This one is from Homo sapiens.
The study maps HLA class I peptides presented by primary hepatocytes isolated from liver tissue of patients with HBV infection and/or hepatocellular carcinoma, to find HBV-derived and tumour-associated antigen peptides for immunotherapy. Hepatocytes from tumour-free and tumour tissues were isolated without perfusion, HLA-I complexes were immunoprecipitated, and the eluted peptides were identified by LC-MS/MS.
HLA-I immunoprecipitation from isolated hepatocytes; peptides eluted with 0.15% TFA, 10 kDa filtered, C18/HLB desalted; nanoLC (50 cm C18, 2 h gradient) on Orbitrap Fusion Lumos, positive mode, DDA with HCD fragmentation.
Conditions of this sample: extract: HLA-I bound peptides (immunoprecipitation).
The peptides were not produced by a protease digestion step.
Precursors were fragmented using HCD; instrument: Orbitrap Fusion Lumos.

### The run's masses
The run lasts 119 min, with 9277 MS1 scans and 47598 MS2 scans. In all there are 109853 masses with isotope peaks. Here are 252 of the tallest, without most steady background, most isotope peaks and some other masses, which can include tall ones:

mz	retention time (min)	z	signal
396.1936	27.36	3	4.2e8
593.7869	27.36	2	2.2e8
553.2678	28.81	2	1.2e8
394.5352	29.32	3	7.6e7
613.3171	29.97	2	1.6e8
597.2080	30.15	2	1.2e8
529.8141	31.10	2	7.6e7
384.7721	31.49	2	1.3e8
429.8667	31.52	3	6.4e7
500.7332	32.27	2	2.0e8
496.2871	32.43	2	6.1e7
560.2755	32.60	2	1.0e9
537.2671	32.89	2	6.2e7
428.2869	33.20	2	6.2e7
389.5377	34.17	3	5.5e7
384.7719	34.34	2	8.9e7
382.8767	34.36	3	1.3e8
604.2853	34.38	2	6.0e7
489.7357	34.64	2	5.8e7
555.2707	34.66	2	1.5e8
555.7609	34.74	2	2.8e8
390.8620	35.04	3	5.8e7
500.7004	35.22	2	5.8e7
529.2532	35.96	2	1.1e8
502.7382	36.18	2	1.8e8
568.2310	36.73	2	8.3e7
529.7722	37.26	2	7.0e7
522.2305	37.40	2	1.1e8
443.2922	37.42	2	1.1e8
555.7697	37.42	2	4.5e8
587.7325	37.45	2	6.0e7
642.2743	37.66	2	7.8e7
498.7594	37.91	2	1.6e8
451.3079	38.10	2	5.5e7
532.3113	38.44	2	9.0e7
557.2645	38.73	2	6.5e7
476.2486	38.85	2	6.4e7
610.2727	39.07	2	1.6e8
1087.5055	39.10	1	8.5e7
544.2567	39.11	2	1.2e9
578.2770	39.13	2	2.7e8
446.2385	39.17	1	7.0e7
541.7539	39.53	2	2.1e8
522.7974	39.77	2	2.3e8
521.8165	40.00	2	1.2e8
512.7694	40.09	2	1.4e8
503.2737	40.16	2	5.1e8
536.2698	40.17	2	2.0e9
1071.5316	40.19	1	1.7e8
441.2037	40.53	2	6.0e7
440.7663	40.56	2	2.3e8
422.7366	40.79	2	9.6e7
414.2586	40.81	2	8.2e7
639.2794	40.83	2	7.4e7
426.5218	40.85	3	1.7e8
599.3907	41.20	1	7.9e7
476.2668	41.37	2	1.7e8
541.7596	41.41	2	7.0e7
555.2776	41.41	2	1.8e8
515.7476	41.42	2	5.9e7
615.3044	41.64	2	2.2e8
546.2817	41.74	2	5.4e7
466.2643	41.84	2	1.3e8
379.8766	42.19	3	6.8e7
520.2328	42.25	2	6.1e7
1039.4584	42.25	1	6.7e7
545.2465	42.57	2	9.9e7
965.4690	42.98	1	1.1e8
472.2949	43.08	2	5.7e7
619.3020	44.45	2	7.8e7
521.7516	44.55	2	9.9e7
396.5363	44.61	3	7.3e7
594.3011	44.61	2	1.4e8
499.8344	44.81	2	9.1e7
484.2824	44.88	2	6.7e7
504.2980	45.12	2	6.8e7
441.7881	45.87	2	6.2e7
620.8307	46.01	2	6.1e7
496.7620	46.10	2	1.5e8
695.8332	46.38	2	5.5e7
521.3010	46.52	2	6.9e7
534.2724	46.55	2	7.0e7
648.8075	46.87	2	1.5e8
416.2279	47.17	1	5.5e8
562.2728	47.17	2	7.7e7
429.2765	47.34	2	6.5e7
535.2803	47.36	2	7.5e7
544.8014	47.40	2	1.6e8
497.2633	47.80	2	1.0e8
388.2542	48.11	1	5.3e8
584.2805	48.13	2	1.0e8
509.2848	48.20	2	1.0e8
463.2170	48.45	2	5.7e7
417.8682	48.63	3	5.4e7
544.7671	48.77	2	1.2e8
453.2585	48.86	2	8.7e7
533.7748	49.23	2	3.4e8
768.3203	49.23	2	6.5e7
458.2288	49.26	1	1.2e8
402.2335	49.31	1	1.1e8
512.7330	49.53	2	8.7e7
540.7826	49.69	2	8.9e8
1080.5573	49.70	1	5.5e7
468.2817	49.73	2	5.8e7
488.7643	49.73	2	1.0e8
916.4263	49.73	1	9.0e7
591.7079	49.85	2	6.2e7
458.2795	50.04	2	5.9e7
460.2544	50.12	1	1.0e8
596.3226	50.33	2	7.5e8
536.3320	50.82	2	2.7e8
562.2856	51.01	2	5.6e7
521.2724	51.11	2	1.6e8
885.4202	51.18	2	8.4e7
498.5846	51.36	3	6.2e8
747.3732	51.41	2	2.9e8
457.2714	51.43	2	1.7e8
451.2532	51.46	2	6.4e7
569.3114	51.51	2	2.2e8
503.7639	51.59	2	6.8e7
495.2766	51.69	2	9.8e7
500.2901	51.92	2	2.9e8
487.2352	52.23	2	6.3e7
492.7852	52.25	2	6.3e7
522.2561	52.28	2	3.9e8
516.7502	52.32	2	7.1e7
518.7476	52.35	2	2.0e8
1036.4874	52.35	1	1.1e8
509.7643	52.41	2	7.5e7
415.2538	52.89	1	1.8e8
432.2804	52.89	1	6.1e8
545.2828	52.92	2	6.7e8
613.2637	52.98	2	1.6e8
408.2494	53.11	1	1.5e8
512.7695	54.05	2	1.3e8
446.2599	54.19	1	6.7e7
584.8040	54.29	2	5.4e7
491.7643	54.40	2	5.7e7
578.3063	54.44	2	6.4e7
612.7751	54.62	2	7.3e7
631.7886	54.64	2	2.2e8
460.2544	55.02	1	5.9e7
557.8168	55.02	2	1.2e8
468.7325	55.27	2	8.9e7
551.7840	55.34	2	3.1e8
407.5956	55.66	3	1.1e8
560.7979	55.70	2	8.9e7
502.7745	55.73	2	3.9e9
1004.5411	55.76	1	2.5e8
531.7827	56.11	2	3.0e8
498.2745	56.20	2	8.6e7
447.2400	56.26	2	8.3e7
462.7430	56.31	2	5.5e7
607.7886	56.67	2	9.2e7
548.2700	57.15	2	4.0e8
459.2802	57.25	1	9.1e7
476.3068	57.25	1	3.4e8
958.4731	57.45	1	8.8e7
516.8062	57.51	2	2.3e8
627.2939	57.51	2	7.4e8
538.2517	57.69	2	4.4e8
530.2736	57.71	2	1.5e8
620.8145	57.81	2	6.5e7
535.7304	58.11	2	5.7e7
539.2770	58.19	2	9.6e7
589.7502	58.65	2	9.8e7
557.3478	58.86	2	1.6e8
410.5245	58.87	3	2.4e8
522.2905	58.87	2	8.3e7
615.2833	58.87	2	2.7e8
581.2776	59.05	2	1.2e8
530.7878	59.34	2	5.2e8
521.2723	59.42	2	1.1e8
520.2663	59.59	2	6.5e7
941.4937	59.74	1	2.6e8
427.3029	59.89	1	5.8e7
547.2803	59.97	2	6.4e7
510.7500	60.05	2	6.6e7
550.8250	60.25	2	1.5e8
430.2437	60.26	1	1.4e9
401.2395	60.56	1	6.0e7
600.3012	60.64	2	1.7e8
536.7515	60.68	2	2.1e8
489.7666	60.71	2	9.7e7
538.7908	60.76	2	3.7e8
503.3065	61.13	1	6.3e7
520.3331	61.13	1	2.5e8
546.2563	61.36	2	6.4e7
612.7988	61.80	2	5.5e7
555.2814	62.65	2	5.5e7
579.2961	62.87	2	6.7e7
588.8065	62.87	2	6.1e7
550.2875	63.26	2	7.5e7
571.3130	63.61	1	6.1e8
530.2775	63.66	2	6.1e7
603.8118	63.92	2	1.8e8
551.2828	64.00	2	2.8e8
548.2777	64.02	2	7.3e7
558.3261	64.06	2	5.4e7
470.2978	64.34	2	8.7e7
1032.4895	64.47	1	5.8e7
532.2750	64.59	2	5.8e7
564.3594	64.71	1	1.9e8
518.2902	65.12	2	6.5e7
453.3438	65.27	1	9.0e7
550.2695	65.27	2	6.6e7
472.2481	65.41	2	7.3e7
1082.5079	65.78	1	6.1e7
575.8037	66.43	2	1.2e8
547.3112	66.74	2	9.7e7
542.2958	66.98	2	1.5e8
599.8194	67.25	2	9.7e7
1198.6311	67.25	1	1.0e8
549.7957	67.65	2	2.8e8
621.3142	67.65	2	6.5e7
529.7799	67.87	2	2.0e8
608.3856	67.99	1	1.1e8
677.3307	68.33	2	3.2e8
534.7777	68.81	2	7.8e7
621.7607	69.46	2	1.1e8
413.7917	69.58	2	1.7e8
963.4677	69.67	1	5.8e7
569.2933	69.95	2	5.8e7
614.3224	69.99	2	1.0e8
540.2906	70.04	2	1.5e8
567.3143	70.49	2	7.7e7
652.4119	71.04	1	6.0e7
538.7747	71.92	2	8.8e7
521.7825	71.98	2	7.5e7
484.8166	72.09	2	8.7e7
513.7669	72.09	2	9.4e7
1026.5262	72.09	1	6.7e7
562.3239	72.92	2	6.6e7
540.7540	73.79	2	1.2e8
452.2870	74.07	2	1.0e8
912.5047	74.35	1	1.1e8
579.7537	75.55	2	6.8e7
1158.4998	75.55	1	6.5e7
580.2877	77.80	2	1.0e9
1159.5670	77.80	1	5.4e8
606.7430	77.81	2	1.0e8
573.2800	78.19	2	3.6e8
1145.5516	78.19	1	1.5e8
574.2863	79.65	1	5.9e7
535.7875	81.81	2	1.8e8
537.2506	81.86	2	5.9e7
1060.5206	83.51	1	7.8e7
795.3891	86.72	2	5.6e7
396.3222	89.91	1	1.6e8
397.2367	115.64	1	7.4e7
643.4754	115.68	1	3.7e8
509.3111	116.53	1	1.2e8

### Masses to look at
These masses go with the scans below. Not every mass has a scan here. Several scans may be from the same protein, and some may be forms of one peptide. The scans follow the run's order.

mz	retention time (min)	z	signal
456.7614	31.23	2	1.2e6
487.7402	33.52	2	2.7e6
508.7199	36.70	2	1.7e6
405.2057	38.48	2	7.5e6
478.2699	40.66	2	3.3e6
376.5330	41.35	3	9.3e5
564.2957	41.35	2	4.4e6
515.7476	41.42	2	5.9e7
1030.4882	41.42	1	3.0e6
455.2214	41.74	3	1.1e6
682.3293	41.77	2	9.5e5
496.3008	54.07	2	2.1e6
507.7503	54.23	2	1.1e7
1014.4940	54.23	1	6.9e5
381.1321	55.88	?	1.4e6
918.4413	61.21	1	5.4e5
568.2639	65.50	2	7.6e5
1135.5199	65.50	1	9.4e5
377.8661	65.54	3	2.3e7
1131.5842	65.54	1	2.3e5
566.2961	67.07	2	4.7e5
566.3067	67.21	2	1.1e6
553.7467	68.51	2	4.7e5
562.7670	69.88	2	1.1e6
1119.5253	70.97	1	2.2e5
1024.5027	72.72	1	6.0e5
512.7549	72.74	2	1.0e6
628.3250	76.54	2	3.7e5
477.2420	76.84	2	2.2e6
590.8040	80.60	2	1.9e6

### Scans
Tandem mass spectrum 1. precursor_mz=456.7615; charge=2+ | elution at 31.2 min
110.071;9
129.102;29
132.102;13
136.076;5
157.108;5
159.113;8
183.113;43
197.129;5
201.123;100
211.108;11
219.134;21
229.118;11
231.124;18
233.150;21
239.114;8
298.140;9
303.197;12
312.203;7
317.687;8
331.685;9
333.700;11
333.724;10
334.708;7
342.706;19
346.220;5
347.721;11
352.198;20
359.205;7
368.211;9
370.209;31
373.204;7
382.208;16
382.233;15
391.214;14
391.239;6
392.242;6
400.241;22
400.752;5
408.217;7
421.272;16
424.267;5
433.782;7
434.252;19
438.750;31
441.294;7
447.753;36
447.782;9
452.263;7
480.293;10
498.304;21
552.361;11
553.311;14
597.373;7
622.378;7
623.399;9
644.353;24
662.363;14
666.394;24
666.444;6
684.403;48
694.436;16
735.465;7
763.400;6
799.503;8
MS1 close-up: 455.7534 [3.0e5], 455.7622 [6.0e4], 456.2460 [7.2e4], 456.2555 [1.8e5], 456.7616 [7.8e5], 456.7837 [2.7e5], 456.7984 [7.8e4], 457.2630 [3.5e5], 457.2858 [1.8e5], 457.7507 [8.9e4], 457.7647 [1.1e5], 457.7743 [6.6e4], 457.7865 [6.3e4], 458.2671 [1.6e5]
Best candidate: EVSVKHTL
Confidence: 99%
Competing matches: none
Protein: BBSome complex member BBS7 (BBS7, Q8IWZ6)
Annotation: 132.102 -> y_1+ | 233.150 -> y_2+ | 370.209 -> y_3+ | 498.304 -> y_4+ | 597.373 -> y_5+ | 684.403 -> y_6+ | 342.706 -> y_6++ | 392.242 -> y_7++ | 229.118 -> b_2+ | 391.214 -> b_7++ | 352.198 -> y_3-H2O+ | 480.293 -> y_4-H2O+ | 666.394 -> y_6-H2O+ | 333.700 -> y_6-H2O++ | 211.108 -> b_2-H2O+ | 298.140 -> b_3-H2O+ | 662.363 -> b_6-H2O+ | 331.685 -> b_6-H2O++ | 382.208 -> b_7-H2O++ | 201.123 -> a_2+ | 447.753 -> precursor-H2O++ | 239.114 -> internal HT | 452.263 -> internal SVKH | 110.071 -> imm(H)
Likely interfering peptide: RPLGKAASL (2+, m/z 456.79): 219.134 -> y_2+ | 424.267 -> b_4+ | 552.361 -> b_5+ | 623.399 -> b_6+ | 694.436 -> b_7+

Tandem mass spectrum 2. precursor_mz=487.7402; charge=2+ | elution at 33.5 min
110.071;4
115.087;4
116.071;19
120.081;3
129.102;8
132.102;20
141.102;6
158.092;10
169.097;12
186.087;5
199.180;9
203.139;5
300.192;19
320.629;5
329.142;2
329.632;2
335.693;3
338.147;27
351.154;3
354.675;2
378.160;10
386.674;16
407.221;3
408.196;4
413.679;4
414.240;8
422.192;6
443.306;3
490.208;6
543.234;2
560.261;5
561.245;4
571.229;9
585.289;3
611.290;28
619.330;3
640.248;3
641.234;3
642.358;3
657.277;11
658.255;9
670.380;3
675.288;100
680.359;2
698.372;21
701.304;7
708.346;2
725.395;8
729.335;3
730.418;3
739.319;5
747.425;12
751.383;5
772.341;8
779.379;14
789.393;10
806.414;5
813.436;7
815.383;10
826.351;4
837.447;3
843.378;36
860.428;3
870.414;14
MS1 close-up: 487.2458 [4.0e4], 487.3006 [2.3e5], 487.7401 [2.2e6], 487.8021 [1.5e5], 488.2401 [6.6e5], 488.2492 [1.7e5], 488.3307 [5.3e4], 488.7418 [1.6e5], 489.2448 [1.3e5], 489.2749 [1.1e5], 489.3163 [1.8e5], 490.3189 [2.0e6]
Best candidate: NAM(ox)RADPAL
Confidence: 98%
Competing matches: none
Protein: Chromodomain-helicase-DNA-binding protein 6 (CHD6, Q8TD26)
Annotation: 132.102 -> y_1+ | 203.139 -> y_2+ | 300.192 -> y_3+ | 642.358 -> y_6+ | 789.393 -> y_7+ | 860.428 -> y_8+ | 186.087 -> b_2+ | 560.261 -> b_5+ | 675.288 -> b_6+ | 338.147 -> b_6++ | 772.341 -> b_7+ | 386.674 -> b_7++ | 843.378 -> b_8+ | 422.192 -> b_8++ | 725.395 -> y_7-CH4SO+ | 543.234 -> b_5-NH3+ | 611.290 -> b_6-CH4SO+ | 657.277 -> b_6-H2O+ | 658.255 -> b_6-NH3+ | 329.142 -> b_6-H2O++ | 329.632 -> b_6-NH3++ | 708.346 -> b_7-CH4SO+ | 378.160 -> b_7-NH3++ | 779.379 -> b_8-CH4SO+ | 826.351 -> b_8-NH3+ | 413.679 -> b_8-NH3++ | 158.092 -> a_2+ | 815.383 -> a_8+ | 141.102 -> internal PA-CO | 169.097 -> internal PA | 490.208 -> internal M(ox)RAD

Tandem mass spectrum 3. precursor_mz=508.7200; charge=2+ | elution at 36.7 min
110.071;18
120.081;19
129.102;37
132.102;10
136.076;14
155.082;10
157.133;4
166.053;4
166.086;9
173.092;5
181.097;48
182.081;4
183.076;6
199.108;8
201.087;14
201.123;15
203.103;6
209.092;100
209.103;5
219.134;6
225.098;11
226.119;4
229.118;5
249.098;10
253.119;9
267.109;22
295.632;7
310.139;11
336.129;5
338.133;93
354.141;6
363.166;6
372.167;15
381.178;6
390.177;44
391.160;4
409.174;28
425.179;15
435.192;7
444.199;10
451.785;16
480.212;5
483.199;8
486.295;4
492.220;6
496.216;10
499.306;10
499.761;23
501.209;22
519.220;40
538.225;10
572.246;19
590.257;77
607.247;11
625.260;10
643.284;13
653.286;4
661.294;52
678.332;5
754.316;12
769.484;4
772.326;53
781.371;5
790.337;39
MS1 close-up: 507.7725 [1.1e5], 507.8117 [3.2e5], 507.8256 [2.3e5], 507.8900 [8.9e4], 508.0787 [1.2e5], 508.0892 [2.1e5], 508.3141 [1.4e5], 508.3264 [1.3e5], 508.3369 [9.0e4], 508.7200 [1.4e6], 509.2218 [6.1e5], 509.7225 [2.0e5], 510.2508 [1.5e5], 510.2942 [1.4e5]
Best candidate: EPEAAEHSF
Confidence: 99%
Competing matches: none
Protein: Chromodomain-helicase-DNA-binding protein 6 (CHD6, Q8TD26)
Annotation: 166.086 -> y_1+ | 253.119 -> y_2+ | 390.177 -> y_3+ | 519.220 -> y_4+ | 590.257 -> y_5+ | 295.632 -> y_5++ | 661.294 -> y_6+ | 790.337 -> y_7+ | 444.199 -> y_8++ | 372.167 -> y_3-H2O+ | 501.209 -> y_4-H2O+ | 572.246 -> y_5-H2O+ | 643.284 -> y_6-H2O+ | 772.326 -> y_7-H2O+ | 435.192 -> y_8-H2O++ | 209.092 -> b_2-H2O+ | 338.133 -> b_3-H2O+ | 409.174 -> b_4-H2O+ | 480.212 -> b_5-H2O+ | 199.108 -> a_2+ | 173.092 -> internal EA-CO | 183.076 -> internal EA-H2O | 201.087 -> internal EA | 225.098 -> internal HS | 249.098 -> internal EH-H2O | 267.109 -> internal EH | 336.129 -> internal EHS-H2O | 354.141 -> internal EHS | 425.179 -> internal AEHS | 110.071 -> imm(H) | 120.081 -> imm(F)

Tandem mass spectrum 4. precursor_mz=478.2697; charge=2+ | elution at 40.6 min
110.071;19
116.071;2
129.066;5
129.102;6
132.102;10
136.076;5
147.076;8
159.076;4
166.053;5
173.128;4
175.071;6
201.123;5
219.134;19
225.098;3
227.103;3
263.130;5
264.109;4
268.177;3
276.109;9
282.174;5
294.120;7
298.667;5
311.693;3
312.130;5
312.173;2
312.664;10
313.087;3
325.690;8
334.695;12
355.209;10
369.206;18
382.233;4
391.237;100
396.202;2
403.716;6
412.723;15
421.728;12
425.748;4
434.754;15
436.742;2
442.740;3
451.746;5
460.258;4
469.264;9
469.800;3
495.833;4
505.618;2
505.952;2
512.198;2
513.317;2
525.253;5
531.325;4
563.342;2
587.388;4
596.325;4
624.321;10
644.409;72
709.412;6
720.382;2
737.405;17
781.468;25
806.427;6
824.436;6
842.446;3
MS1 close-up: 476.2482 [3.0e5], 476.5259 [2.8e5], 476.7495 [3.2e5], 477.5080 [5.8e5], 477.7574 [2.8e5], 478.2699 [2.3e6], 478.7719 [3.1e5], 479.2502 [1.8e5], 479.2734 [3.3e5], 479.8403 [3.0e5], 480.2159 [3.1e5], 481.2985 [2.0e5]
Best candidate: SSHGRVLSL
Confidence: 99%
Competing matches: none
Protein: E3 ubiquitin-protein ligase AMFR (AMFR, Q9UKV5)
Annotation: 132.102 -> y_1+ | 219.134 -> y_2+ | 587.388 -> y_5+ | 644.409 -> y_6+ | 781.468 -> y_7+ | 391.237 -> y_7++ | 434.754 -> y_8++ | 175.071 -> b_2+ | 312.130 -> b_3+ | 525.253 -> b_5+ | 263.130 -> b_5++ | 624.321 -> b_6+ | 312.664 -> b_6++ | 737.405 -> b_7+ | 369.206 -> b_7++ | 824.436 -> b_8+ | 412.723 -> b_8++ | 201.123 -> y_2-H2O+ | 382.233 -> y_7-H2O++ | 425.748 -> y_8-H2O++ | 294.120 -> b_3-H2O+ | 720.382 -> b_7-NH3+ | 806.427 -> b_8-H2O+ | 403.716 -> b_8-H2O++ | 147.076 -> a_2+ | 596.325 -> a_6+ | 709.412 -> a_7+ | 469.264 -> precursor-H2O++ | 225.098 -> internal SH | 110.071 -> imm(H)

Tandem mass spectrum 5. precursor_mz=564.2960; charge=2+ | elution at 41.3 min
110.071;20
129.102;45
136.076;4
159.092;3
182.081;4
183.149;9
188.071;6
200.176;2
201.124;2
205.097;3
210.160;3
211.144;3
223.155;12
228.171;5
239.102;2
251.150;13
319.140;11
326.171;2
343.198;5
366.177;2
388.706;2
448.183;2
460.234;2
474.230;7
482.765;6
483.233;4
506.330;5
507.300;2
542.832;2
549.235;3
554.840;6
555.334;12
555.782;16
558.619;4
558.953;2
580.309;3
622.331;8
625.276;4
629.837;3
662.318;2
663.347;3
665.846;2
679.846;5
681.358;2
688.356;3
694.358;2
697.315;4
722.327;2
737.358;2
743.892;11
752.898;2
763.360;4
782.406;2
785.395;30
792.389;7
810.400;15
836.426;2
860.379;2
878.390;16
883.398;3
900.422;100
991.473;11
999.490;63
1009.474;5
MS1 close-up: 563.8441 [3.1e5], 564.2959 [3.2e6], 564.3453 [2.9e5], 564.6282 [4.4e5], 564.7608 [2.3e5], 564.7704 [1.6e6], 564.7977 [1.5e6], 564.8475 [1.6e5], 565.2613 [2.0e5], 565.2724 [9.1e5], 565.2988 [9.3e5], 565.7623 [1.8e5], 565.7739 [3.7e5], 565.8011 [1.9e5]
Best candidate: KVDYNRLGY
Confidence: 99%
Competing matches: none
Protein: Dolichyl-diphosphooligosaccharide--protein glycosyltransferase 48 kDa subunit (DDOST, P39656)
Annotation: 182.081 -> y_1+ | 239.102 -> y_2+ | 622.331 -> y_5+ | 785.395 -> y_6+ | 900.422 -> y_7+ | 999.490 -> y_8+ | 228.171 -> b_2+ | 343.198 -> b_3+ | 388.706 -> b_6++ | 883.398 -> y_7-NH3+ | 210.160 -> b_2-H2O+ | 211.144 -> b_2-NH3+ | 326.171 -> b_3-NH3+ | 200.176 -> a_2+ | 555.782 -> precursor-NH3++ | 136.076 -> imm(Y)
Likely interfering peptide: HLDTLTEHY (2+, m/z 564.77): 251.150 -> b_2+ | 319.140 -> y_2+ | 366.177 -> b_3+ | 448.183 -> y_3+ | 580.309 -> b_5+ | 662.318 -> y_5+ | 681.358 -> b_6+ | 763.360 -> y_6+ | 810.400 -> b_7+ | 878.390 -> y_7+ | 991.473 -> y_8+

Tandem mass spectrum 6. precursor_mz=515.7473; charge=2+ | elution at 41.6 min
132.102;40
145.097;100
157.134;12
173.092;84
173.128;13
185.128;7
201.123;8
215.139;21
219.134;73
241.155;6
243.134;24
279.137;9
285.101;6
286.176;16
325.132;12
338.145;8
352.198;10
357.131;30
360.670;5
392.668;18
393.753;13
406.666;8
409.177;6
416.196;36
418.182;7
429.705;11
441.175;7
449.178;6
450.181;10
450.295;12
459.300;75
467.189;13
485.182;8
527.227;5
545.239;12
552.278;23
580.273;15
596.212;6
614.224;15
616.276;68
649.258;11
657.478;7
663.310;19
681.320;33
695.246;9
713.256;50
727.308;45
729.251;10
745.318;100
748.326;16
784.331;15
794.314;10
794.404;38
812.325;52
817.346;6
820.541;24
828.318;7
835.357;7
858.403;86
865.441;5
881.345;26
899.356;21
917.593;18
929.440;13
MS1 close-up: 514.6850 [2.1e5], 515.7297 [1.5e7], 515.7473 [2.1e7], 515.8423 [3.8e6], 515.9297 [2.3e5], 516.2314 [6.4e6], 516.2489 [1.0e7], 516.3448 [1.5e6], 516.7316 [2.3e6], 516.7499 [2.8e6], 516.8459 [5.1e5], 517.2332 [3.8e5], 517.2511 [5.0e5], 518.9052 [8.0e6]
Best candidate: TAIEAEHM(ox)L
Confidence: 99%
Competing matches: none
Protein: Glycogen [starch] synthase, liver (GYS2, P54840)
Annotation: 132.102 -> y_1+ | 279.137 -> y_2+ | 416.196 -> y_3+ | 545.239 -> y_4+ | 616.276 -> y_5+ | 745.318 -> y_6+ | 858.403 -> y_7+ | 429.705 -> y_7++ | 929.440 -> y_8+ | 173.092 -> b_2+ | 286.176 -> b_3+ | 215.139 -> y_2-CH4SO+ | 352.198 -> y_3-CH4SO+ | 527.227 -> y_4-H2O+ | 552.278 -> y_5-CH4SO+ | 681.320 -> y_6-CH4SO+ | 727.308 -> y_6-H2O+ | 794.404 -> y_7-CH4SO+ | 865.441 -> y_8-CH4SO+ | 145.097 -> a_2+ | 157.134 -> internal AI-CO | 185.128 -> internal AI | 243.134 -> internal IE | 285.101 -> internal HM(ox) | 338.145 -> internal AEH | 467.189 -> internal EAEH | 485.182 -> internal AEHM(ox)

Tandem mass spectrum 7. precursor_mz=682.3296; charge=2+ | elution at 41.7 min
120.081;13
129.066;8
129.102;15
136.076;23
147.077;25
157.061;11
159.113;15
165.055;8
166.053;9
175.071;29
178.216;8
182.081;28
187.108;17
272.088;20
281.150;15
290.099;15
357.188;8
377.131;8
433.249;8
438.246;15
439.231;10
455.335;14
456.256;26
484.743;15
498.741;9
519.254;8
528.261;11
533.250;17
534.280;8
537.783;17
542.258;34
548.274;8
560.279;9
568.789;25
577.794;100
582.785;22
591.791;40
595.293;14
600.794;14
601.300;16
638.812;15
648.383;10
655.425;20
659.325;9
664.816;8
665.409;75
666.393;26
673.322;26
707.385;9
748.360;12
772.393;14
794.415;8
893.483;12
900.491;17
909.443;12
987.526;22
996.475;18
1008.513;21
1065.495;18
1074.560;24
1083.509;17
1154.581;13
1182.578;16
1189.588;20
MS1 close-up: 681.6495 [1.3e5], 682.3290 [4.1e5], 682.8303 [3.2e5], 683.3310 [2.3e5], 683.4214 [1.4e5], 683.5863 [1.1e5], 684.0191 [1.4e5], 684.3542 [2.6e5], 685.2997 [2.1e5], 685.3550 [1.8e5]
Best candidate: SSDSSKRTFSVY
Confidence: 99%
Competing matches: none
Protein: Vacuolar protein sorting-associated protein 51 homolog (VPS51, Q9UID3)
Annotation: 182.081 -> y_1+ | 281.150 -> y_2+ | 772.393 -> y_6+ | 900.491 -> y_7+ | 987.526 -> y_8+ | 1074.560 -> y_9+ | 537.783 -> y_9++ | 1189.588 -> y_10+ | 595.293 -> y_10++ | 638.812 -> y_11++ | 175.071 -> b_2+ | 290.099 -> b_3+ | 377.131 -> b_4+ | 748.360 -> b_7+ | 996.475 -> b_9+ | 498.741 -> b_9++ | 1083.509 -> b_10+ | 542.258 -> b_10++ | 1182.578 -> b_11+ | 591.791 -> b_11++ | 157.061 -> b_2-H2O+ | 272.088 -> b_3-H2O+ | 1065.495 -> b_10-H2O+ | 533.250 -> b_10-H2O++ | 582.785 -> b_11-H2O++ | 147.077 -> a_2+ | 1154.581 -> a_11+ | 673.322 -> precursor-H2O++ | 159.113 -> internal SV-CO | 187.108 -> internal SV | 120.081 -> imm(F) | 136.076 -> imm(Y)

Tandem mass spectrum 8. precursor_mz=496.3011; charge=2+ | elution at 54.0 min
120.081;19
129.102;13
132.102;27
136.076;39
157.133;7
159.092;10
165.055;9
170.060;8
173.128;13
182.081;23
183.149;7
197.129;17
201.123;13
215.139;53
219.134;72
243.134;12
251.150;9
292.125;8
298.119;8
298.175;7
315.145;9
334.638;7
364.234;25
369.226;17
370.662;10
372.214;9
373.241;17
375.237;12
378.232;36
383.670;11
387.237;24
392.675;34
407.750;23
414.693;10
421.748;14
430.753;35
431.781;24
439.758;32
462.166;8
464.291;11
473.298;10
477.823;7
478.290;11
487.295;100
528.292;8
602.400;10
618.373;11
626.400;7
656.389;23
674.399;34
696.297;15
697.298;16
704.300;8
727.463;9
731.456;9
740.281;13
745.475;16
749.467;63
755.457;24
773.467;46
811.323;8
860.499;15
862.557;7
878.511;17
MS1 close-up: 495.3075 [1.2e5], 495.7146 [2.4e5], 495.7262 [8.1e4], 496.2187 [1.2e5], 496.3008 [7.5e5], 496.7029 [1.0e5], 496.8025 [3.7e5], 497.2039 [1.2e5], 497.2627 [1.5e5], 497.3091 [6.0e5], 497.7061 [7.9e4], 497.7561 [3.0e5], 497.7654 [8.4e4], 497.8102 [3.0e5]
Best candidate: ELFRKVSL
Confidence: 99%
Competing matches: none
Protein: Tyrosine-protein phosphatase non-receptor type 13 (PTPN13, Q12923)
Annotation: 132.102 -> y_1+ | 219.134 -> y_2+ | 602.400 -> y_5+ | 749.467 -> y_6+ | 375.237 -> y_6++ | 862.557 -> y_7+ | 431.781 -> y_7++ | 243.134 -> b_2+ | 674.399 -> b_5+ | 773.467 -> b_6+ | 387.237 -> b_6++ | 860.499 -> b_7+ | 430.753 -> b_7++ | 201.123 -> y_2-H2O+ | 731.456 -> y_6-H2O+ | 528.292 -> b_4-H2O+ | 656.389 -> b_5-H2O+ | 755.457 -> b_6-H2O+ | 378.232 -> b_6-H2O++ | 421.748 -> b_7-H2O++ | 215.139 -> a_2+ | 745.475 -> a_6+ | 487.295 -> precursor-H2O++ | 120.081 -> imm(F)

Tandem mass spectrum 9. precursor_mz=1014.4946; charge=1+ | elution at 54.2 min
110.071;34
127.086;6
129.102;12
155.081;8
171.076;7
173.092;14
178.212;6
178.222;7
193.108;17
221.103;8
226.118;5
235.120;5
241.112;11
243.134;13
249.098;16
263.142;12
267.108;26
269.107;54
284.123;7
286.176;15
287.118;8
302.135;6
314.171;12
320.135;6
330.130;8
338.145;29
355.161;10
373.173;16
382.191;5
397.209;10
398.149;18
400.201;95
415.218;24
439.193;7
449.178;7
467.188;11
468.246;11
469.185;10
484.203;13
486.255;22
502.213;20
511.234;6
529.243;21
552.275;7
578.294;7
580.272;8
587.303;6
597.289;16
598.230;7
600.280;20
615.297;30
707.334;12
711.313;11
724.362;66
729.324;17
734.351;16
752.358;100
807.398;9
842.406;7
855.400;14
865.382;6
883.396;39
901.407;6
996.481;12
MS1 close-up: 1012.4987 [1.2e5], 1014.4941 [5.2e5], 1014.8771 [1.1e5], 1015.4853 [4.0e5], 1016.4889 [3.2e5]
Relative to scan 6, this peptide measures about 15.99 Da lighter. Shared peaks include scan 6's b_2+ and b_3+. Moved by the same mass: that scan's y_2+ to 263.142, y_3+ to 400.201, y_4+ to 529.243, y_5+ to 600.280, y_6+ to 729.324.
Best candidate: TAIEAEHML
Confidence: 99%
Competing matches: none
Protein: Glycogen [starch] synthase, liver (GYS2, P54840)
Annotation: 263.142 -> y_2+ | 400.201 -> y_3+ | 529.243 -> y_4+ | 600.280 -> y_5+ | 729.324 -> y_6+ | 842.406 -> y_7+ | 173.092 -> b_2+ | 286.176 -> b_3+ | 415.218 -> b_4+ | 486.255 -> b_5+ | 615.297 -> b_6+ | 752.358 -> b_7+ | 883.396 -> b_8+ | 382.191 -> y_3-H2O+ | 511.234 -> y_4-H2O+ | 711.313 -> y_6-H2O+ | 397.209 -> b_4-H2O+ | 468.246 -> b_5-H2O+ | 597.289 -> b_6-H2O+ | 734.351 -> b_7-H2O+ | 865.382 -> b_8-H2O+ | 587.303 -> a_6+ | 724.362 -> a_7+ | 855.400 -> a_8+ | 996.481 -> precursor-H2O+ | 241.112 -> internal HM-CO | 243.134 -> internal IE | 249.098 -> internal EH-H2O | 267.108 -> internal EH | 269.107 -> internal HM | 314.171 -> internal AIE | 320.135 -> internal AEH-H2O | 330.130 -> internal EAE | 338.145 -> internal AEH | 398.149 -> internal EHM | 467.188 -> internal EAEH | 469.185 -> internal AEHM | 110.071 -> imm(H)

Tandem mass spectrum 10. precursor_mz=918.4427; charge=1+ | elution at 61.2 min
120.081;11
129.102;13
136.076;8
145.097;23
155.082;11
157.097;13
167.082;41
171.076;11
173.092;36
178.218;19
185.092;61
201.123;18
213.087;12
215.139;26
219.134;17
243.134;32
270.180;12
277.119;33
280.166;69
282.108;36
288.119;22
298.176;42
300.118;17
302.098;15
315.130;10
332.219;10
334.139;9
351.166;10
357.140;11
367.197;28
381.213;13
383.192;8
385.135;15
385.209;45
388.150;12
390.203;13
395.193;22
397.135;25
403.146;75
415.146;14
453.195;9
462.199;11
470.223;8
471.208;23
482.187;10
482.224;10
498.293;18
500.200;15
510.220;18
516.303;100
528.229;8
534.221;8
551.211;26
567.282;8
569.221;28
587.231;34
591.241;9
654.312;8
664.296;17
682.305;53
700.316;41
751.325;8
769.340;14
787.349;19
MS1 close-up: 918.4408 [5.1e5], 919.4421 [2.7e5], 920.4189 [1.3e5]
Best candidate: TADDPSLSL
Confidence: 99%
Competing matches: none
Protein: Dolichyl-diphosphooligosaccharide--protein glycosyltransferase 48 kDa subunit (DDOST, P39656)
Annotation: 219.134 -> y_2+ | 332.219 -> y_3+ | 516.303 -> y_5+ | 173.092 -> b_2+ | 288.119 -> b_3+ | 403.146 -> b_4+ | 500.200 -> b_5+ | 587.231 -> b_6+ | 700.316 -> b_7+ | 787.349 -> b_8+ | 201.123 -> y_2-H2O+ | 498.293 -> y_5-H2O+ | 385.135 -> b_4-H2O+ | 482.187 -> b_5-H2O+ | 569.221 -> b_6-H2O+ | 682.305 -> b_7-H2O+ | 769.340 -> b_8-H2O+ | 145.097 -> a_2+ | 280.166 -> internal PSL-H2O | 282.108 -> internal DPS-H2O | 298.176 -> internal PSL | 300.118 -> internal DPS | 302.098 -> internal ADD | 385.209 -> internal PSLS | 415.146 -> internal DDPS

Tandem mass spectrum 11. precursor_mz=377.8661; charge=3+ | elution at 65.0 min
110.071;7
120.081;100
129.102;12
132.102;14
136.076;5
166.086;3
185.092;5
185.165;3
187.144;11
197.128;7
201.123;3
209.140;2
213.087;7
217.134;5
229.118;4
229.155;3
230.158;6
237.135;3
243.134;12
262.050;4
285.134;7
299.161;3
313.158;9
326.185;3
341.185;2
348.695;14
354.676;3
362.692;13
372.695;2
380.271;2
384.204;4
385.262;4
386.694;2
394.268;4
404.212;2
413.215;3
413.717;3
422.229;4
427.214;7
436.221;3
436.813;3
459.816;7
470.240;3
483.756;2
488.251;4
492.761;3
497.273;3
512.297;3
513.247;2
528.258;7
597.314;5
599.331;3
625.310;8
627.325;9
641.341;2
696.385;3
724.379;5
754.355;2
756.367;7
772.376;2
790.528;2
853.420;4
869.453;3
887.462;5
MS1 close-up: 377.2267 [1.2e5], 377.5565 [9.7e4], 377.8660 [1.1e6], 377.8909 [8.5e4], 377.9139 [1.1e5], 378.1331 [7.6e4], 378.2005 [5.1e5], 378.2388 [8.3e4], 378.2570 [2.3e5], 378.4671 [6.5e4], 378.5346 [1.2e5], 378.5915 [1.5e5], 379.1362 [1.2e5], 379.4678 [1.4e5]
Best candidate: FPDKFHVEL
Confidence: 99%
Competing matches: none
Protein: Glycogen [starch] synthase, liver (GYS2, P54840)
Annotation: 132.102 -> y_1+ | 497.273 -> y_4+ | 887.462 -> y_7+ | 492.761 -> y_8++ | 488.251 -> b_4+ | 772.376 -> b_6+ | 386.694 -> b_6++ | 243.134 -> y_2-H2O+ | 869.453 -> y_7-H2O+ | 483.756 -> y_8-H2O++ | 470.240 -> b_4-H2O+ | 217.134 -> a_2+ | 185.092 -> internal PD-CO | 201.123 -> internal VE-CO | 209.140 -> internal HV-CO | 213.087 -> internal PD | 229.118 -> internal VE | 237.135 -> internal HV | 285.134 -> internal FH | 341.185 -> internal PDK | 384.204 -> internal FHV | 512.297 -> internal KFHV | 513.247 -> internal FHVE | 528.258 -> internal DKFH | 625.310 -> internal PDKFH | 724.379 -> internal PDKFHV | 110.071 -> imm(H) | 120.081 -> imm(F)

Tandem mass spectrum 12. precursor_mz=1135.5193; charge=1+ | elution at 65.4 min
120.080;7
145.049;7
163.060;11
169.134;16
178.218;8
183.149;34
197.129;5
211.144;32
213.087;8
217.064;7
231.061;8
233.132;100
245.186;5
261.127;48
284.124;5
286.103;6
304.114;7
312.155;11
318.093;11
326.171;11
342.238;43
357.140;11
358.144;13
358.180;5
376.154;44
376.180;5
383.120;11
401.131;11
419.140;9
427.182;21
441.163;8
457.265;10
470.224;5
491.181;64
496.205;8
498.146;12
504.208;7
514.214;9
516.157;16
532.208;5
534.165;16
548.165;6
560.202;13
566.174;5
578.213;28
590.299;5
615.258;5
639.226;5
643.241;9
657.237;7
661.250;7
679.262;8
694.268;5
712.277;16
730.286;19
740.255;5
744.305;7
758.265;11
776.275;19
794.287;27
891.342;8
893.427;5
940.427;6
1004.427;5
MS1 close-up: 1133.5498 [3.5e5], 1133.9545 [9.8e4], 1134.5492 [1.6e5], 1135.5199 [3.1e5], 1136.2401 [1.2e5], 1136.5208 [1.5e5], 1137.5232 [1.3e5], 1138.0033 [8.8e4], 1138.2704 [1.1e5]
Best candidate: M(ox)IDDSTDPIL
Confidence: 99%
Competing matches: none
Protein: Glycogen [starch] synthase, liver (GYS2, P54840)
Annotation: 245.186 -> y_2+ | 342.238 -> y_3+ | 457.265 -> y_4+ | 261.127 -> b_2+ | 376.154 -> b_3+ | 491.181 -> b_4+ | 578.213 -> b_5+ | 679.262 -> b_6+ | 794.287 -> b_7+ | 891.342 -> b_8+ | 1004.427 -> b_9+ | 197.129 -> b_2-CH4SO+ | 312.155 -> b_3-CH4SO+ | 427.182 -> b_4-CH4SO+ | 514.214 -> b_5-CH4SO+ | 560.202 -> b_5-H2O+ | 615.258 -> b_6-CH4SO+ | 661.250 -> b_6-H2O+ | 730.286 -> b_7-CH4SO+ | 776.275 -> b_7-H2O+ | 940.427 -> b_9-CH4SO+ | 233.132 -> a_2+ | 183.149 -> internal PI-CO | 211.144 -> internal PI | 213.087 -> internal DP | 231.061 -> internal DD | 286.103 -> internal DST-H2O | 304.114 -> internal DST | 318.093 -> internal DDS | 326.171 -> internal DPI | 419.140 -> internal DDST

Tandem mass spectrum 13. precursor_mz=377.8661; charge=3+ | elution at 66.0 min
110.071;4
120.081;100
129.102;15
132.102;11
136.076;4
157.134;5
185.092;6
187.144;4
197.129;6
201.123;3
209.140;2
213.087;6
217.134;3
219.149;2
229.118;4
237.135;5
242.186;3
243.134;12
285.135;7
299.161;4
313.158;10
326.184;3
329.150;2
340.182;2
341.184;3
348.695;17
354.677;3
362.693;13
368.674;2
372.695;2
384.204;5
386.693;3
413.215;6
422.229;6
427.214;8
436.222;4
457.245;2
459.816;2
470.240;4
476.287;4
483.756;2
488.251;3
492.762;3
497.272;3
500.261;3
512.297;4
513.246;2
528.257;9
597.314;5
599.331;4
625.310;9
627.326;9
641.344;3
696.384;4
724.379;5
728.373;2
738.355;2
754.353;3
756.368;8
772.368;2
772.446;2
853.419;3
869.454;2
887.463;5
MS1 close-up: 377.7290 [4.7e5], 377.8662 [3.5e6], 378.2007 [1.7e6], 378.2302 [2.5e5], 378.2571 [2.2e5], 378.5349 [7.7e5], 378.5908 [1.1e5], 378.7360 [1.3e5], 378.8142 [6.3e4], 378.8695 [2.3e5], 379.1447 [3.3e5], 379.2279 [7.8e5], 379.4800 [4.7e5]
Same precursor as scan 11. Recurring here: scan 11's b_4+, b_6++, y_1+, y_4+, y_7+ and y_8++.
Best candidate: FPDKFHVEL
Confidence: 99%
Competing matches: none
Protein: Glycogen [starch] synthase, liver (GYS2, P54840)
Annotation: 132.102 -> y_1+ | 497.272 -> y_4+ | 887.463 -> y_7+ | 492.762 -> y_8++ | 488.251 -> b_4+ | 386.693 -> b_6++ | 243.134 -> y_2-H2O+ | 869.454 -> y_7-H2O+ | 483.756 -> y_8-H2O++ | 470.240 -> b_4-H2O+ | 217.134 -> a_2+ | 185.092 -> internal PD-CO | 201.123 -> internal VE-CO | 209.140 -> internal HV-CO | 213.087 -> internal PD | 229.118 -> internal VE | 237.135 -> internal HV | 285.135 -> internal FH | 341.184 -> internal PDK | 384.204 -> internal FHV | 512.297 -> internal KFHV | 513.246 -> internal FHVE | 528.257 -> internal DKFH | 625.310 -> internal PDKFH | 724.379 -> internal PDKFHV | 110.071 -> imm(H) | 120.081 -> imm(F)

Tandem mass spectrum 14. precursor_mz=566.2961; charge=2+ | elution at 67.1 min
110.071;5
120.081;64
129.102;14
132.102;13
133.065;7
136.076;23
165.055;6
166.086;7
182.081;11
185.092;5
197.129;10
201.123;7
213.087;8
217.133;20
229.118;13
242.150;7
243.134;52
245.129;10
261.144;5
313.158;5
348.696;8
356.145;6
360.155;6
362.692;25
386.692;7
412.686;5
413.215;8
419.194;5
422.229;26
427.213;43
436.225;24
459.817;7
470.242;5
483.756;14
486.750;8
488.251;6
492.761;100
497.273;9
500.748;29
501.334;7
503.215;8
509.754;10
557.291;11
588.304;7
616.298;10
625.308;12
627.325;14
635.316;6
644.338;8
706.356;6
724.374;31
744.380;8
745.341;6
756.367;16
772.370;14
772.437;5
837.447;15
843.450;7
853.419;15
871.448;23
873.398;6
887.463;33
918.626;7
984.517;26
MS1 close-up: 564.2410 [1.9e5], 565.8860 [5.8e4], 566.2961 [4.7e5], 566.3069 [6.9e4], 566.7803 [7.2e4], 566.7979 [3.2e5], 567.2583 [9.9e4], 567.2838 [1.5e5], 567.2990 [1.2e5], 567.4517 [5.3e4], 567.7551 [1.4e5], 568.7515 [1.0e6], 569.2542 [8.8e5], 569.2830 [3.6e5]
The same neutral mass as scan 11, at another charge, but 2 min later. Shared peaks include that scan's b_4+, b_6++, y_1+, y_4+, y_7+ and y_8++.
Best candidate: FPDKFHVEL
Confidence: 99%
Competing matches: none
Protein: Glycogen [starch] synthase, liver (GYS2, P54840)
Annotation: 132.102 -> y_1+ | 261.144 -> y_2+ | 497.273 -> y_4+ | 644.338 -> y_5+ | 772.437 -> y_6+ | 887.463 -> y_7+ | 984.517 -> y_8+ | 492.761 -> y_8++ | 245.129 -> b_2+ | 360.155 -> b_3+ | 488.251 -> b_4+ | 635.316 -> b_5+ | 386.692 -> b_6++ | 871.448 -> b_7+ | 436.225 -> b_7++ | 500.748 -> b_8++ | 243.134 -> y_2-H2O+ | 483.756 -> y_8-H2O++ | 470.242 -> b_4-H2O+ | 217.133 -> a_2+ | 843.450 -> a_7+ | 557.291 -> precursor-H2O++ | 185.092 -> internal PD-CO | 201.123 -> internal VE-CO | 213.087 -> internal PD | 229.118 -> internal VE | 625.308 -> internal PDKFH | 724.374 -> internal PDKFHV | 110.071 -> imm(H) | 120.081 -> imm(F)

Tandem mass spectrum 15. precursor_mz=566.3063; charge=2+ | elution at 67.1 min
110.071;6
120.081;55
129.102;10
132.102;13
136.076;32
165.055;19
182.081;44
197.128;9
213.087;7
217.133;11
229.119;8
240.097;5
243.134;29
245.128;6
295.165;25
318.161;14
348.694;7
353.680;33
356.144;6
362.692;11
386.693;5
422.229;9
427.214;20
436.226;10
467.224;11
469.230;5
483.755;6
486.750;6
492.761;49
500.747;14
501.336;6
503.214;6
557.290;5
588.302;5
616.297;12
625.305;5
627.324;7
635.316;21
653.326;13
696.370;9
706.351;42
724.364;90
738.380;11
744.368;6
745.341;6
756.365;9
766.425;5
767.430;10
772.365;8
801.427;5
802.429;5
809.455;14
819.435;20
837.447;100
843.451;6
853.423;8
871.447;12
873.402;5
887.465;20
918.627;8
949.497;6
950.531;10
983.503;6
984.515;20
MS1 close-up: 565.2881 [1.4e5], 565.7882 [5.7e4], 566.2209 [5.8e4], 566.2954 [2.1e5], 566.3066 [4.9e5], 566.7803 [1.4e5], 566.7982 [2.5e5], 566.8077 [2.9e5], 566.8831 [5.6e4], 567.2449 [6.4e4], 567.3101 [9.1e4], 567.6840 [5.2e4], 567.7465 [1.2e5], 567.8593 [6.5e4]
Best candidate: HTEVVSALLY
Confidence: 99%
Competing matches: none
Protein: Ankyrin repeat domain-containing protein 50 (ANKRD50, Q9ULJ7)
Annotation: 182.081 -> y_1+ | 295.165 -> y_2+ | 467.224 -> b_4+ | 653.326 -> b_6+ | 724.364 -> b_7+ | 837.447 -> b_8+ | 950.531 -> b_9+ | 635.316 -> b_6-H2O+ | 318.161 -> b_6-H2O++ | 706.351 -> b_7-H2O+ | 353.680 -> b_7-H2O++ | 819.435 -> b_8-H2O+ | 696.370 -> a_7+ | 809.455 -> a_8+ | 229.119 -> internal EV | 110.071 -> imm(H) | 136.076 -> imm(Y)

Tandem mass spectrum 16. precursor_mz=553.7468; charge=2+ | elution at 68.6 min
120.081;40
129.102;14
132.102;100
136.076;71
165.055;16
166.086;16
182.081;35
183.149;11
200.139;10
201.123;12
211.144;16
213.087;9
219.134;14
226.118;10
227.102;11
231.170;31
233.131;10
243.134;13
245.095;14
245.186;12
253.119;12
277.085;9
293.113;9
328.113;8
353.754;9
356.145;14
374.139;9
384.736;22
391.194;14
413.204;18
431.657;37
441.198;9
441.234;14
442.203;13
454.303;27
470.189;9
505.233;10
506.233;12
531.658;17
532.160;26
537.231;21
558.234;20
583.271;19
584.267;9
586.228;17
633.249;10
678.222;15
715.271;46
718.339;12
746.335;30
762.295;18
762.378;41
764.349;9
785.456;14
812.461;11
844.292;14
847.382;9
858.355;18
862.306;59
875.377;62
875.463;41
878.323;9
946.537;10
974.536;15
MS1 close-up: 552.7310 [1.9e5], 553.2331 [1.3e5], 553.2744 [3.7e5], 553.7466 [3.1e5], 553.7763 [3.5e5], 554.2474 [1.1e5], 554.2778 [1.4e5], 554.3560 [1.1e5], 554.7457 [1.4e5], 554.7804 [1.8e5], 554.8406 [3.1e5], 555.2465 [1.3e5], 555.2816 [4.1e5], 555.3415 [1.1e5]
Best candidate: unknown

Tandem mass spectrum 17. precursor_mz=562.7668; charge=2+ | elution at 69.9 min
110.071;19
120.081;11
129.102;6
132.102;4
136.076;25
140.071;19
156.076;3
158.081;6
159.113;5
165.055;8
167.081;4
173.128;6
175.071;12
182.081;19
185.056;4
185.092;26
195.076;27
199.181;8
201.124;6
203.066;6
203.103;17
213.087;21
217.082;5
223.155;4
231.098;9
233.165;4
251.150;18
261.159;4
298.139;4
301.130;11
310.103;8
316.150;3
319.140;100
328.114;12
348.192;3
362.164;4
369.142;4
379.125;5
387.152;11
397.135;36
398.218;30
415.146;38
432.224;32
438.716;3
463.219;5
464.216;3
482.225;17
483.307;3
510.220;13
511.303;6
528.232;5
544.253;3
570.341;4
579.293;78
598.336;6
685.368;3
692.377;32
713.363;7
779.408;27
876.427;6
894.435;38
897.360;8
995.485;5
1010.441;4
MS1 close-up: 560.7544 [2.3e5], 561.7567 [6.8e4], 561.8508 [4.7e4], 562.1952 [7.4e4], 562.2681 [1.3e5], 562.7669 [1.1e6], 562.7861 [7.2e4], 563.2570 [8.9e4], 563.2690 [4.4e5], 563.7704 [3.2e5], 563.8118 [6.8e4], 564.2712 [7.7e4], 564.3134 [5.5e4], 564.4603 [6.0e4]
Best candidate: ETDSLFLHY
Confidence: 99%
Competing matches: none
Protein: X-linked retinitis pigmentosa GTPase regulator-interacting protein 1 (RPGRIP1, Q96KN7)
Annotation: 182.081 -> y_1+ | 319.140 -> y_2+ | 432.224 -> y_3+ | 579.293 -> y_4+ | 692.377 -> y_5+ | 779.408 -> y_6+ | 894.435 -> y_7+ | 995.485 -> y_8+ | 231.098 -> b_2+ | 301.130 -> y_2-H2O+ | 876.427 -> y_7-H2O+ | 438.716 -> y_7-H2O++ | 213.087 -> b_2-H2O+ | 328.114 -> b_3-H2O+ | 415.146 -> b_4-H2O+ | 528.232 -> b_5-H2O+ | 203.103 -> a_2+ | 173.128 -> internal SL-CO | 175.071 -> internal DS-CO | 185.056 -> internal DS-H2O | 201.124 -> internal SL | 203.066 -> internal DS | 217.082 -> internal TD | 223.155 -> internal LH-CO | 233.165 -> internal LF-CO | 251.150 -> internal LH | 261.159 -> internal LF | 298.139 -> internal DSL-H2O | 316.150 -> internal DSL | 348.192 -> internal SLF | 398.218 -> internal FLH | 463.219 -> internal DSLF | 511.303 -> internal LFLH | 110.071 -> imm(H) | 120.081 -> imm(F) | 136.076 -> imm(Y)

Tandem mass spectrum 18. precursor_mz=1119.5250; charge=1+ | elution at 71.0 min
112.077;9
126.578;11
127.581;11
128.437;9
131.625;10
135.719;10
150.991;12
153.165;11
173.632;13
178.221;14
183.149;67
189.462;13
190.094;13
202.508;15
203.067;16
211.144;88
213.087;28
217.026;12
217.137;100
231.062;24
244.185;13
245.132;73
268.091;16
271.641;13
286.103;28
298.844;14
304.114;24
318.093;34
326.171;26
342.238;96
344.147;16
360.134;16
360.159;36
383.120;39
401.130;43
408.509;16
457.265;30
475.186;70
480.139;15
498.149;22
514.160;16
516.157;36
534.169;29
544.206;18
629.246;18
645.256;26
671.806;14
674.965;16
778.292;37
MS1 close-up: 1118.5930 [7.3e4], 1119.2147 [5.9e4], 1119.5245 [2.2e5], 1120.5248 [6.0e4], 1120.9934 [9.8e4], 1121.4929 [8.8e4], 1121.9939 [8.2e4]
Compared with scan 12, this peptide measures about 15.99 Da lighter. Shared peaks include that scan's y_3+ and y_4+. Moved by the same mass: that scan's b_2+ to 245.132, b_3+ to 360.159, b_4+ to 475.186, b_7+ to 778.292.
Best candidate: MIDDSTDPIL
Confidence: 99%
Competing matches: none
Protein: Glycogen [starch] synthase, liver (GYS2, P54840)
Annotation: 342.238 -> y_3+ | 457.265 -> y_4+ | 245.132 -> b_2+ | 360.159 -> b_3+ | 475.186 -> b_4+ | 778.292 -> b_7+ | 544.206 -> b_5-H2O+ | 645.256 -> b_6-H2O+ | 217.137 -> a_2+ | 286.103 -> internal DST-H2O | 304.114 -> internal DST | 318.093 -> internal DDS | 326.171 -> internal DPI | 344.147 -> internal IDD

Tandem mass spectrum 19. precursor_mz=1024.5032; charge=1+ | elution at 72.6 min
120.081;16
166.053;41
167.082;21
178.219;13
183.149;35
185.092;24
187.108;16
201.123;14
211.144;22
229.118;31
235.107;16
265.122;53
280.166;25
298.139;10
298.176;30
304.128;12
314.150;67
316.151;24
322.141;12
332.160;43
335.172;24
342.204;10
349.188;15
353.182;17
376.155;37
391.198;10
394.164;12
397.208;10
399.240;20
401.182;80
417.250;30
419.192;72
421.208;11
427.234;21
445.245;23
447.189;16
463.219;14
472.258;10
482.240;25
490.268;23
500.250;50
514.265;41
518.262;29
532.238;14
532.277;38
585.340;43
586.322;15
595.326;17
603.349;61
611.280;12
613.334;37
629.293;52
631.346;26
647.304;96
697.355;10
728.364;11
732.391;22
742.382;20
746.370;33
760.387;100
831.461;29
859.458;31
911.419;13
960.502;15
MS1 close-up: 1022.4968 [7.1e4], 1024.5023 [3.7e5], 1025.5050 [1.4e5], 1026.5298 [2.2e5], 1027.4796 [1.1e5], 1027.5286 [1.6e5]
Best candidate: LPSFSVEVM(ox)
Confidence: 99%
Competing matches: none
Protein: E3 ubiquitin-protein ligase AMFR (AMFR, Q9UKV5)
Annotation: 166.053 -> y_1+ | 265.122 -> y_2+ | 394.164 -> y_3+ | 911.419 -> y_8+ | 211.144 -> b_2+ | 298.176 -> b_3+ | 445.245 -> b_4+ | 532.277 -> b_5+ | 631.346 -> b_6+ | 760.387 -> b_7+ | 859.458 -> b_8+ | 201.123 -> y_2-CH4SO+ | 376.155 -> y_3-H2O+ | 427.234 -> b_4-H2O+ | 514.265 -> b_5-H2O+ | 613.334 -> b_6-H2O+ | 742.382 -> b_7-H2O+ | 183.149 -> a_2+ | 417.250 -> a_4+ | 603.349 -> a_6+ | 732.391 -> a_7+ | 831.461 -> a_8+ | 960.502 -> precursor-CH4SO+ | 298.139 -> internal SVE-H2O | 304.128 -> internal SFS-H2O | 314.150 -> internal PSF-H2O | 316.151 -> internal SVE | 322.141 -> internal SFS | 332.160 -> internal PSF | 419.192 -> internal PSFS | 421.208 -> internal SFSV | 463.219 -> internal FSVE | 518.262 -> internal PSFSV | 647.304 -> internal PSFSVE | 120.081 -> imm(F)

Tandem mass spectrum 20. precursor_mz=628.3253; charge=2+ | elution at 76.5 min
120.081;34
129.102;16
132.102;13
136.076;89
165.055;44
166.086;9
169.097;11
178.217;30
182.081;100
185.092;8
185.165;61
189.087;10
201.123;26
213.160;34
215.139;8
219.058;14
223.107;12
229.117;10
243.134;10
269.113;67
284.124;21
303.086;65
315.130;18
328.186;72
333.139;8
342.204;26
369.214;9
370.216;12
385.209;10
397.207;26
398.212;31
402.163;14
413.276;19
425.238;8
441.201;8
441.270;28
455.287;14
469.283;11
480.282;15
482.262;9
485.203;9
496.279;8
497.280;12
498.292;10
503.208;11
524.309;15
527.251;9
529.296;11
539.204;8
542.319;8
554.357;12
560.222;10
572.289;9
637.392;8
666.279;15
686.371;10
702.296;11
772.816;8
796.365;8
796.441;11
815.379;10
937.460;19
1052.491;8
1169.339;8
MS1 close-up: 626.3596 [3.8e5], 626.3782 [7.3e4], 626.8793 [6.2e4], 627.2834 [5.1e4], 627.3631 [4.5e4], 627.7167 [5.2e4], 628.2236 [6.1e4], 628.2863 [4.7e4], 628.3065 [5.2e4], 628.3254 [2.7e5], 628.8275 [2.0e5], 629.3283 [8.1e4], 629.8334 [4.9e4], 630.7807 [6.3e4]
Best candidate: VLDILTGSSTSY
Confidence: 99%
Competing matches: none
Protein: Dolichyl-diphosphooligosaccharide--protein glycosyltransferase 48 kDa subunit (DDOST, P39656)
Annotation: 182.081 -> y_1+ | 269.113 -> y_2+ | 702.296 -> y_7+ | 815.379 -> y_8+ | 213.160 -> b_2+ | 328.186 -> b_3+ | 441.270 -> b_4+ | 554.357 -> b_5+ | 637.392 -> b_6-H2O+ | 185.165 -> a_2+ | 413.276 -> a_4+ | 333.139 -> internal TGSS | 342.204 -> internal LDI | 455.287 -> internal LDIL | 136.076 -> imm(Y)

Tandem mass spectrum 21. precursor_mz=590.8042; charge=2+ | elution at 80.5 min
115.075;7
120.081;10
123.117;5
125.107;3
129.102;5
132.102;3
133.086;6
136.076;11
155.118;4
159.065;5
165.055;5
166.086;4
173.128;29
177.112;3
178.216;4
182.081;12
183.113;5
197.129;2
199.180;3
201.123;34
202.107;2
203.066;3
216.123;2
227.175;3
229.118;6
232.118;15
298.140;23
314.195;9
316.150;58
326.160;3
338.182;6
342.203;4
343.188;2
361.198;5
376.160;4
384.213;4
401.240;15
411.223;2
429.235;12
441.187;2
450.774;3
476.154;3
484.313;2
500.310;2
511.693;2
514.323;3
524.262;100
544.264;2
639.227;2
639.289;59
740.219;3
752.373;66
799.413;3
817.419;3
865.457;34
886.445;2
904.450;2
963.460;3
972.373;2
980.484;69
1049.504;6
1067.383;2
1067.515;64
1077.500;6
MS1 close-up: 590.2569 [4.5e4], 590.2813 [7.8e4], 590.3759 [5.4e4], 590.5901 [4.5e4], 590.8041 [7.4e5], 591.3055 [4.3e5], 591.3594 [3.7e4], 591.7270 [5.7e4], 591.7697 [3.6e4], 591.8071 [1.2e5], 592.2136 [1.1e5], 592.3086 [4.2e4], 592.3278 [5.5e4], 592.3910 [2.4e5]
Best candidate: LSDLLDWRY
Confidence: 99%
Competing matches: none
Protein: Glycogen [starch] synthase, liver (GYS2, P54840)
Annotation: 182.081 -> y_1+ | 338.182 -> y_2+ | 524.262 -> y_3+ | 639.289 -> y_4+ | 752.373 -> y_5+ | 865.457 -> y_6+ | 980.484 -> y_7+ | 1067.515 -> y_8+ | 201.123 -> b_2+ | 316.150 -> b_3+ | 429.235 -> b_4+ | 963.460 -> y_7-NH3+ | 1049.504 -> y_8-H2O+ | 183.113 -> b_2-H2O+ | 298.140 -> b_3-H2O+ | 411.223 -> b_4-H2O+ | 173.128 -> a_2+ | 401.240 -> a_4+ | 199.180 -> internal LL-CO | 203.066 -> internal SD | 227.175 -> internal LL | 229.118 -> internal DL | 342.203 -> internal DLL | 343.188 -> internal WR | 136.076 -> imm(Y)

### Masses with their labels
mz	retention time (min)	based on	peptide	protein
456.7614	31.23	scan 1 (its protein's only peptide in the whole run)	EVSVKHTL	BBS7 (rests on one peptide)
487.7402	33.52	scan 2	NAM(ox)RADPAL	CHD6
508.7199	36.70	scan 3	EPEAAEHSF	CHD6
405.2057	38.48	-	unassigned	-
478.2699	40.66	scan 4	SSHGRVLSL	AMFR
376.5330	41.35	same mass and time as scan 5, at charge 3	KVDYNRLGY	DDOST
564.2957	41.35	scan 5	KVDYNRLGY	DDOST
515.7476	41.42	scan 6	TAIEAEHM(ox)L	GYS2
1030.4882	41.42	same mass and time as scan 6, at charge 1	TAIEAEHM(ox)L	GYS2
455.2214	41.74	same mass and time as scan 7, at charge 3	SSDSSKRTFSVY	VPS51
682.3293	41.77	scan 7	SSDSSKRTFSVY	VPS51
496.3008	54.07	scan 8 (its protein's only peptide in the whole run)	ELFRKVSL	PTPN13 (rests on one peptide)
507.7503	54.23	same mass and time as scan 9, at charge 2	TAIEAEHML	GYS2
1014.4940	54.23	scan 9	TAIEAEHML	GYS2
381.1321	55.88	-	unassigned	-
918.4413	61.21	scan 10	TADDPSLSL	DDOST
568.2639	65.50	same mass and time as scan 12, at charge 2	M(ox)IDDSTDPIL	GYS2
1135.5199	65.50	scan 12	M(ox)IDDSTDPIL	GYS2
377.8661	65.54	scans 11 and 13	FPDKFHVEL	GYS2
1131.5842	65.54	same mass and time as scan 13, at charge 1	FPDKFHVEL	GYS2
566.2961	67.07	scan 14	FPDKFHVEL	GYS2
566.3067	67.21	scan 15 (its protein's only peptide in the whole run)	HTEVVSALLY	ANKRD50 (rests on one peptide)
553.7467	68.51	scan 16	unassigned	-
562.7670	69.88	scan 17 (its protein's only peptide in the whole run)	ETDSLFLHY	RPGRIP1 (rests on one peptide)
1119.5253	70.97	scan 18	MIDDSTDPIL	GYS2
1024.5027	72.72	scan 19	LPSFSVEVM(ox)	AMFR
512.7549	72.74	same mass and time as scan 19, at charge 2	LPSFSVEVM(ox)	AMFR
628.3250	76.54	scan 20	VLDILTGSSTSY	DDOST
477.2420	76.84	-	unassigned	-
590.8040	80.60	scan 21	LSDLLDWRY	GYS2

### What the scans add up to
- Scans 2 and 3: 2 peptides of Chromodomain-helicase-DNA-binding protein 6 (CHD6, Q8TD26). These scans cover residues 1298-1306 and 2142-2150 of its 2715 residues.
- Scans 4 and 19: 2 peptides of E3 ubiquitin-protein ligase AMFR (AMFR, Q9UKV5). These scans cover residues 181-189 and 433-441 of its 643 residues.
- Scans 5, 10 and 20: 3 peptides of Dolichyl-diphosphooligosaccharide--protein glycosyltransferase 48 kDa subunit (DDOST, P39656). These scans cover residues 78-86, 211-222 and 391-399 of its 456 residues.
- Scans 6, 9, 11, 12, 13, 14, 18 and 21: 4 peptides of Glycogen [starch] synthase, liver (GYS2, P54840). These scans cover residues 262-270, 448-457, 592-600 and 617-625 of its 703 residues.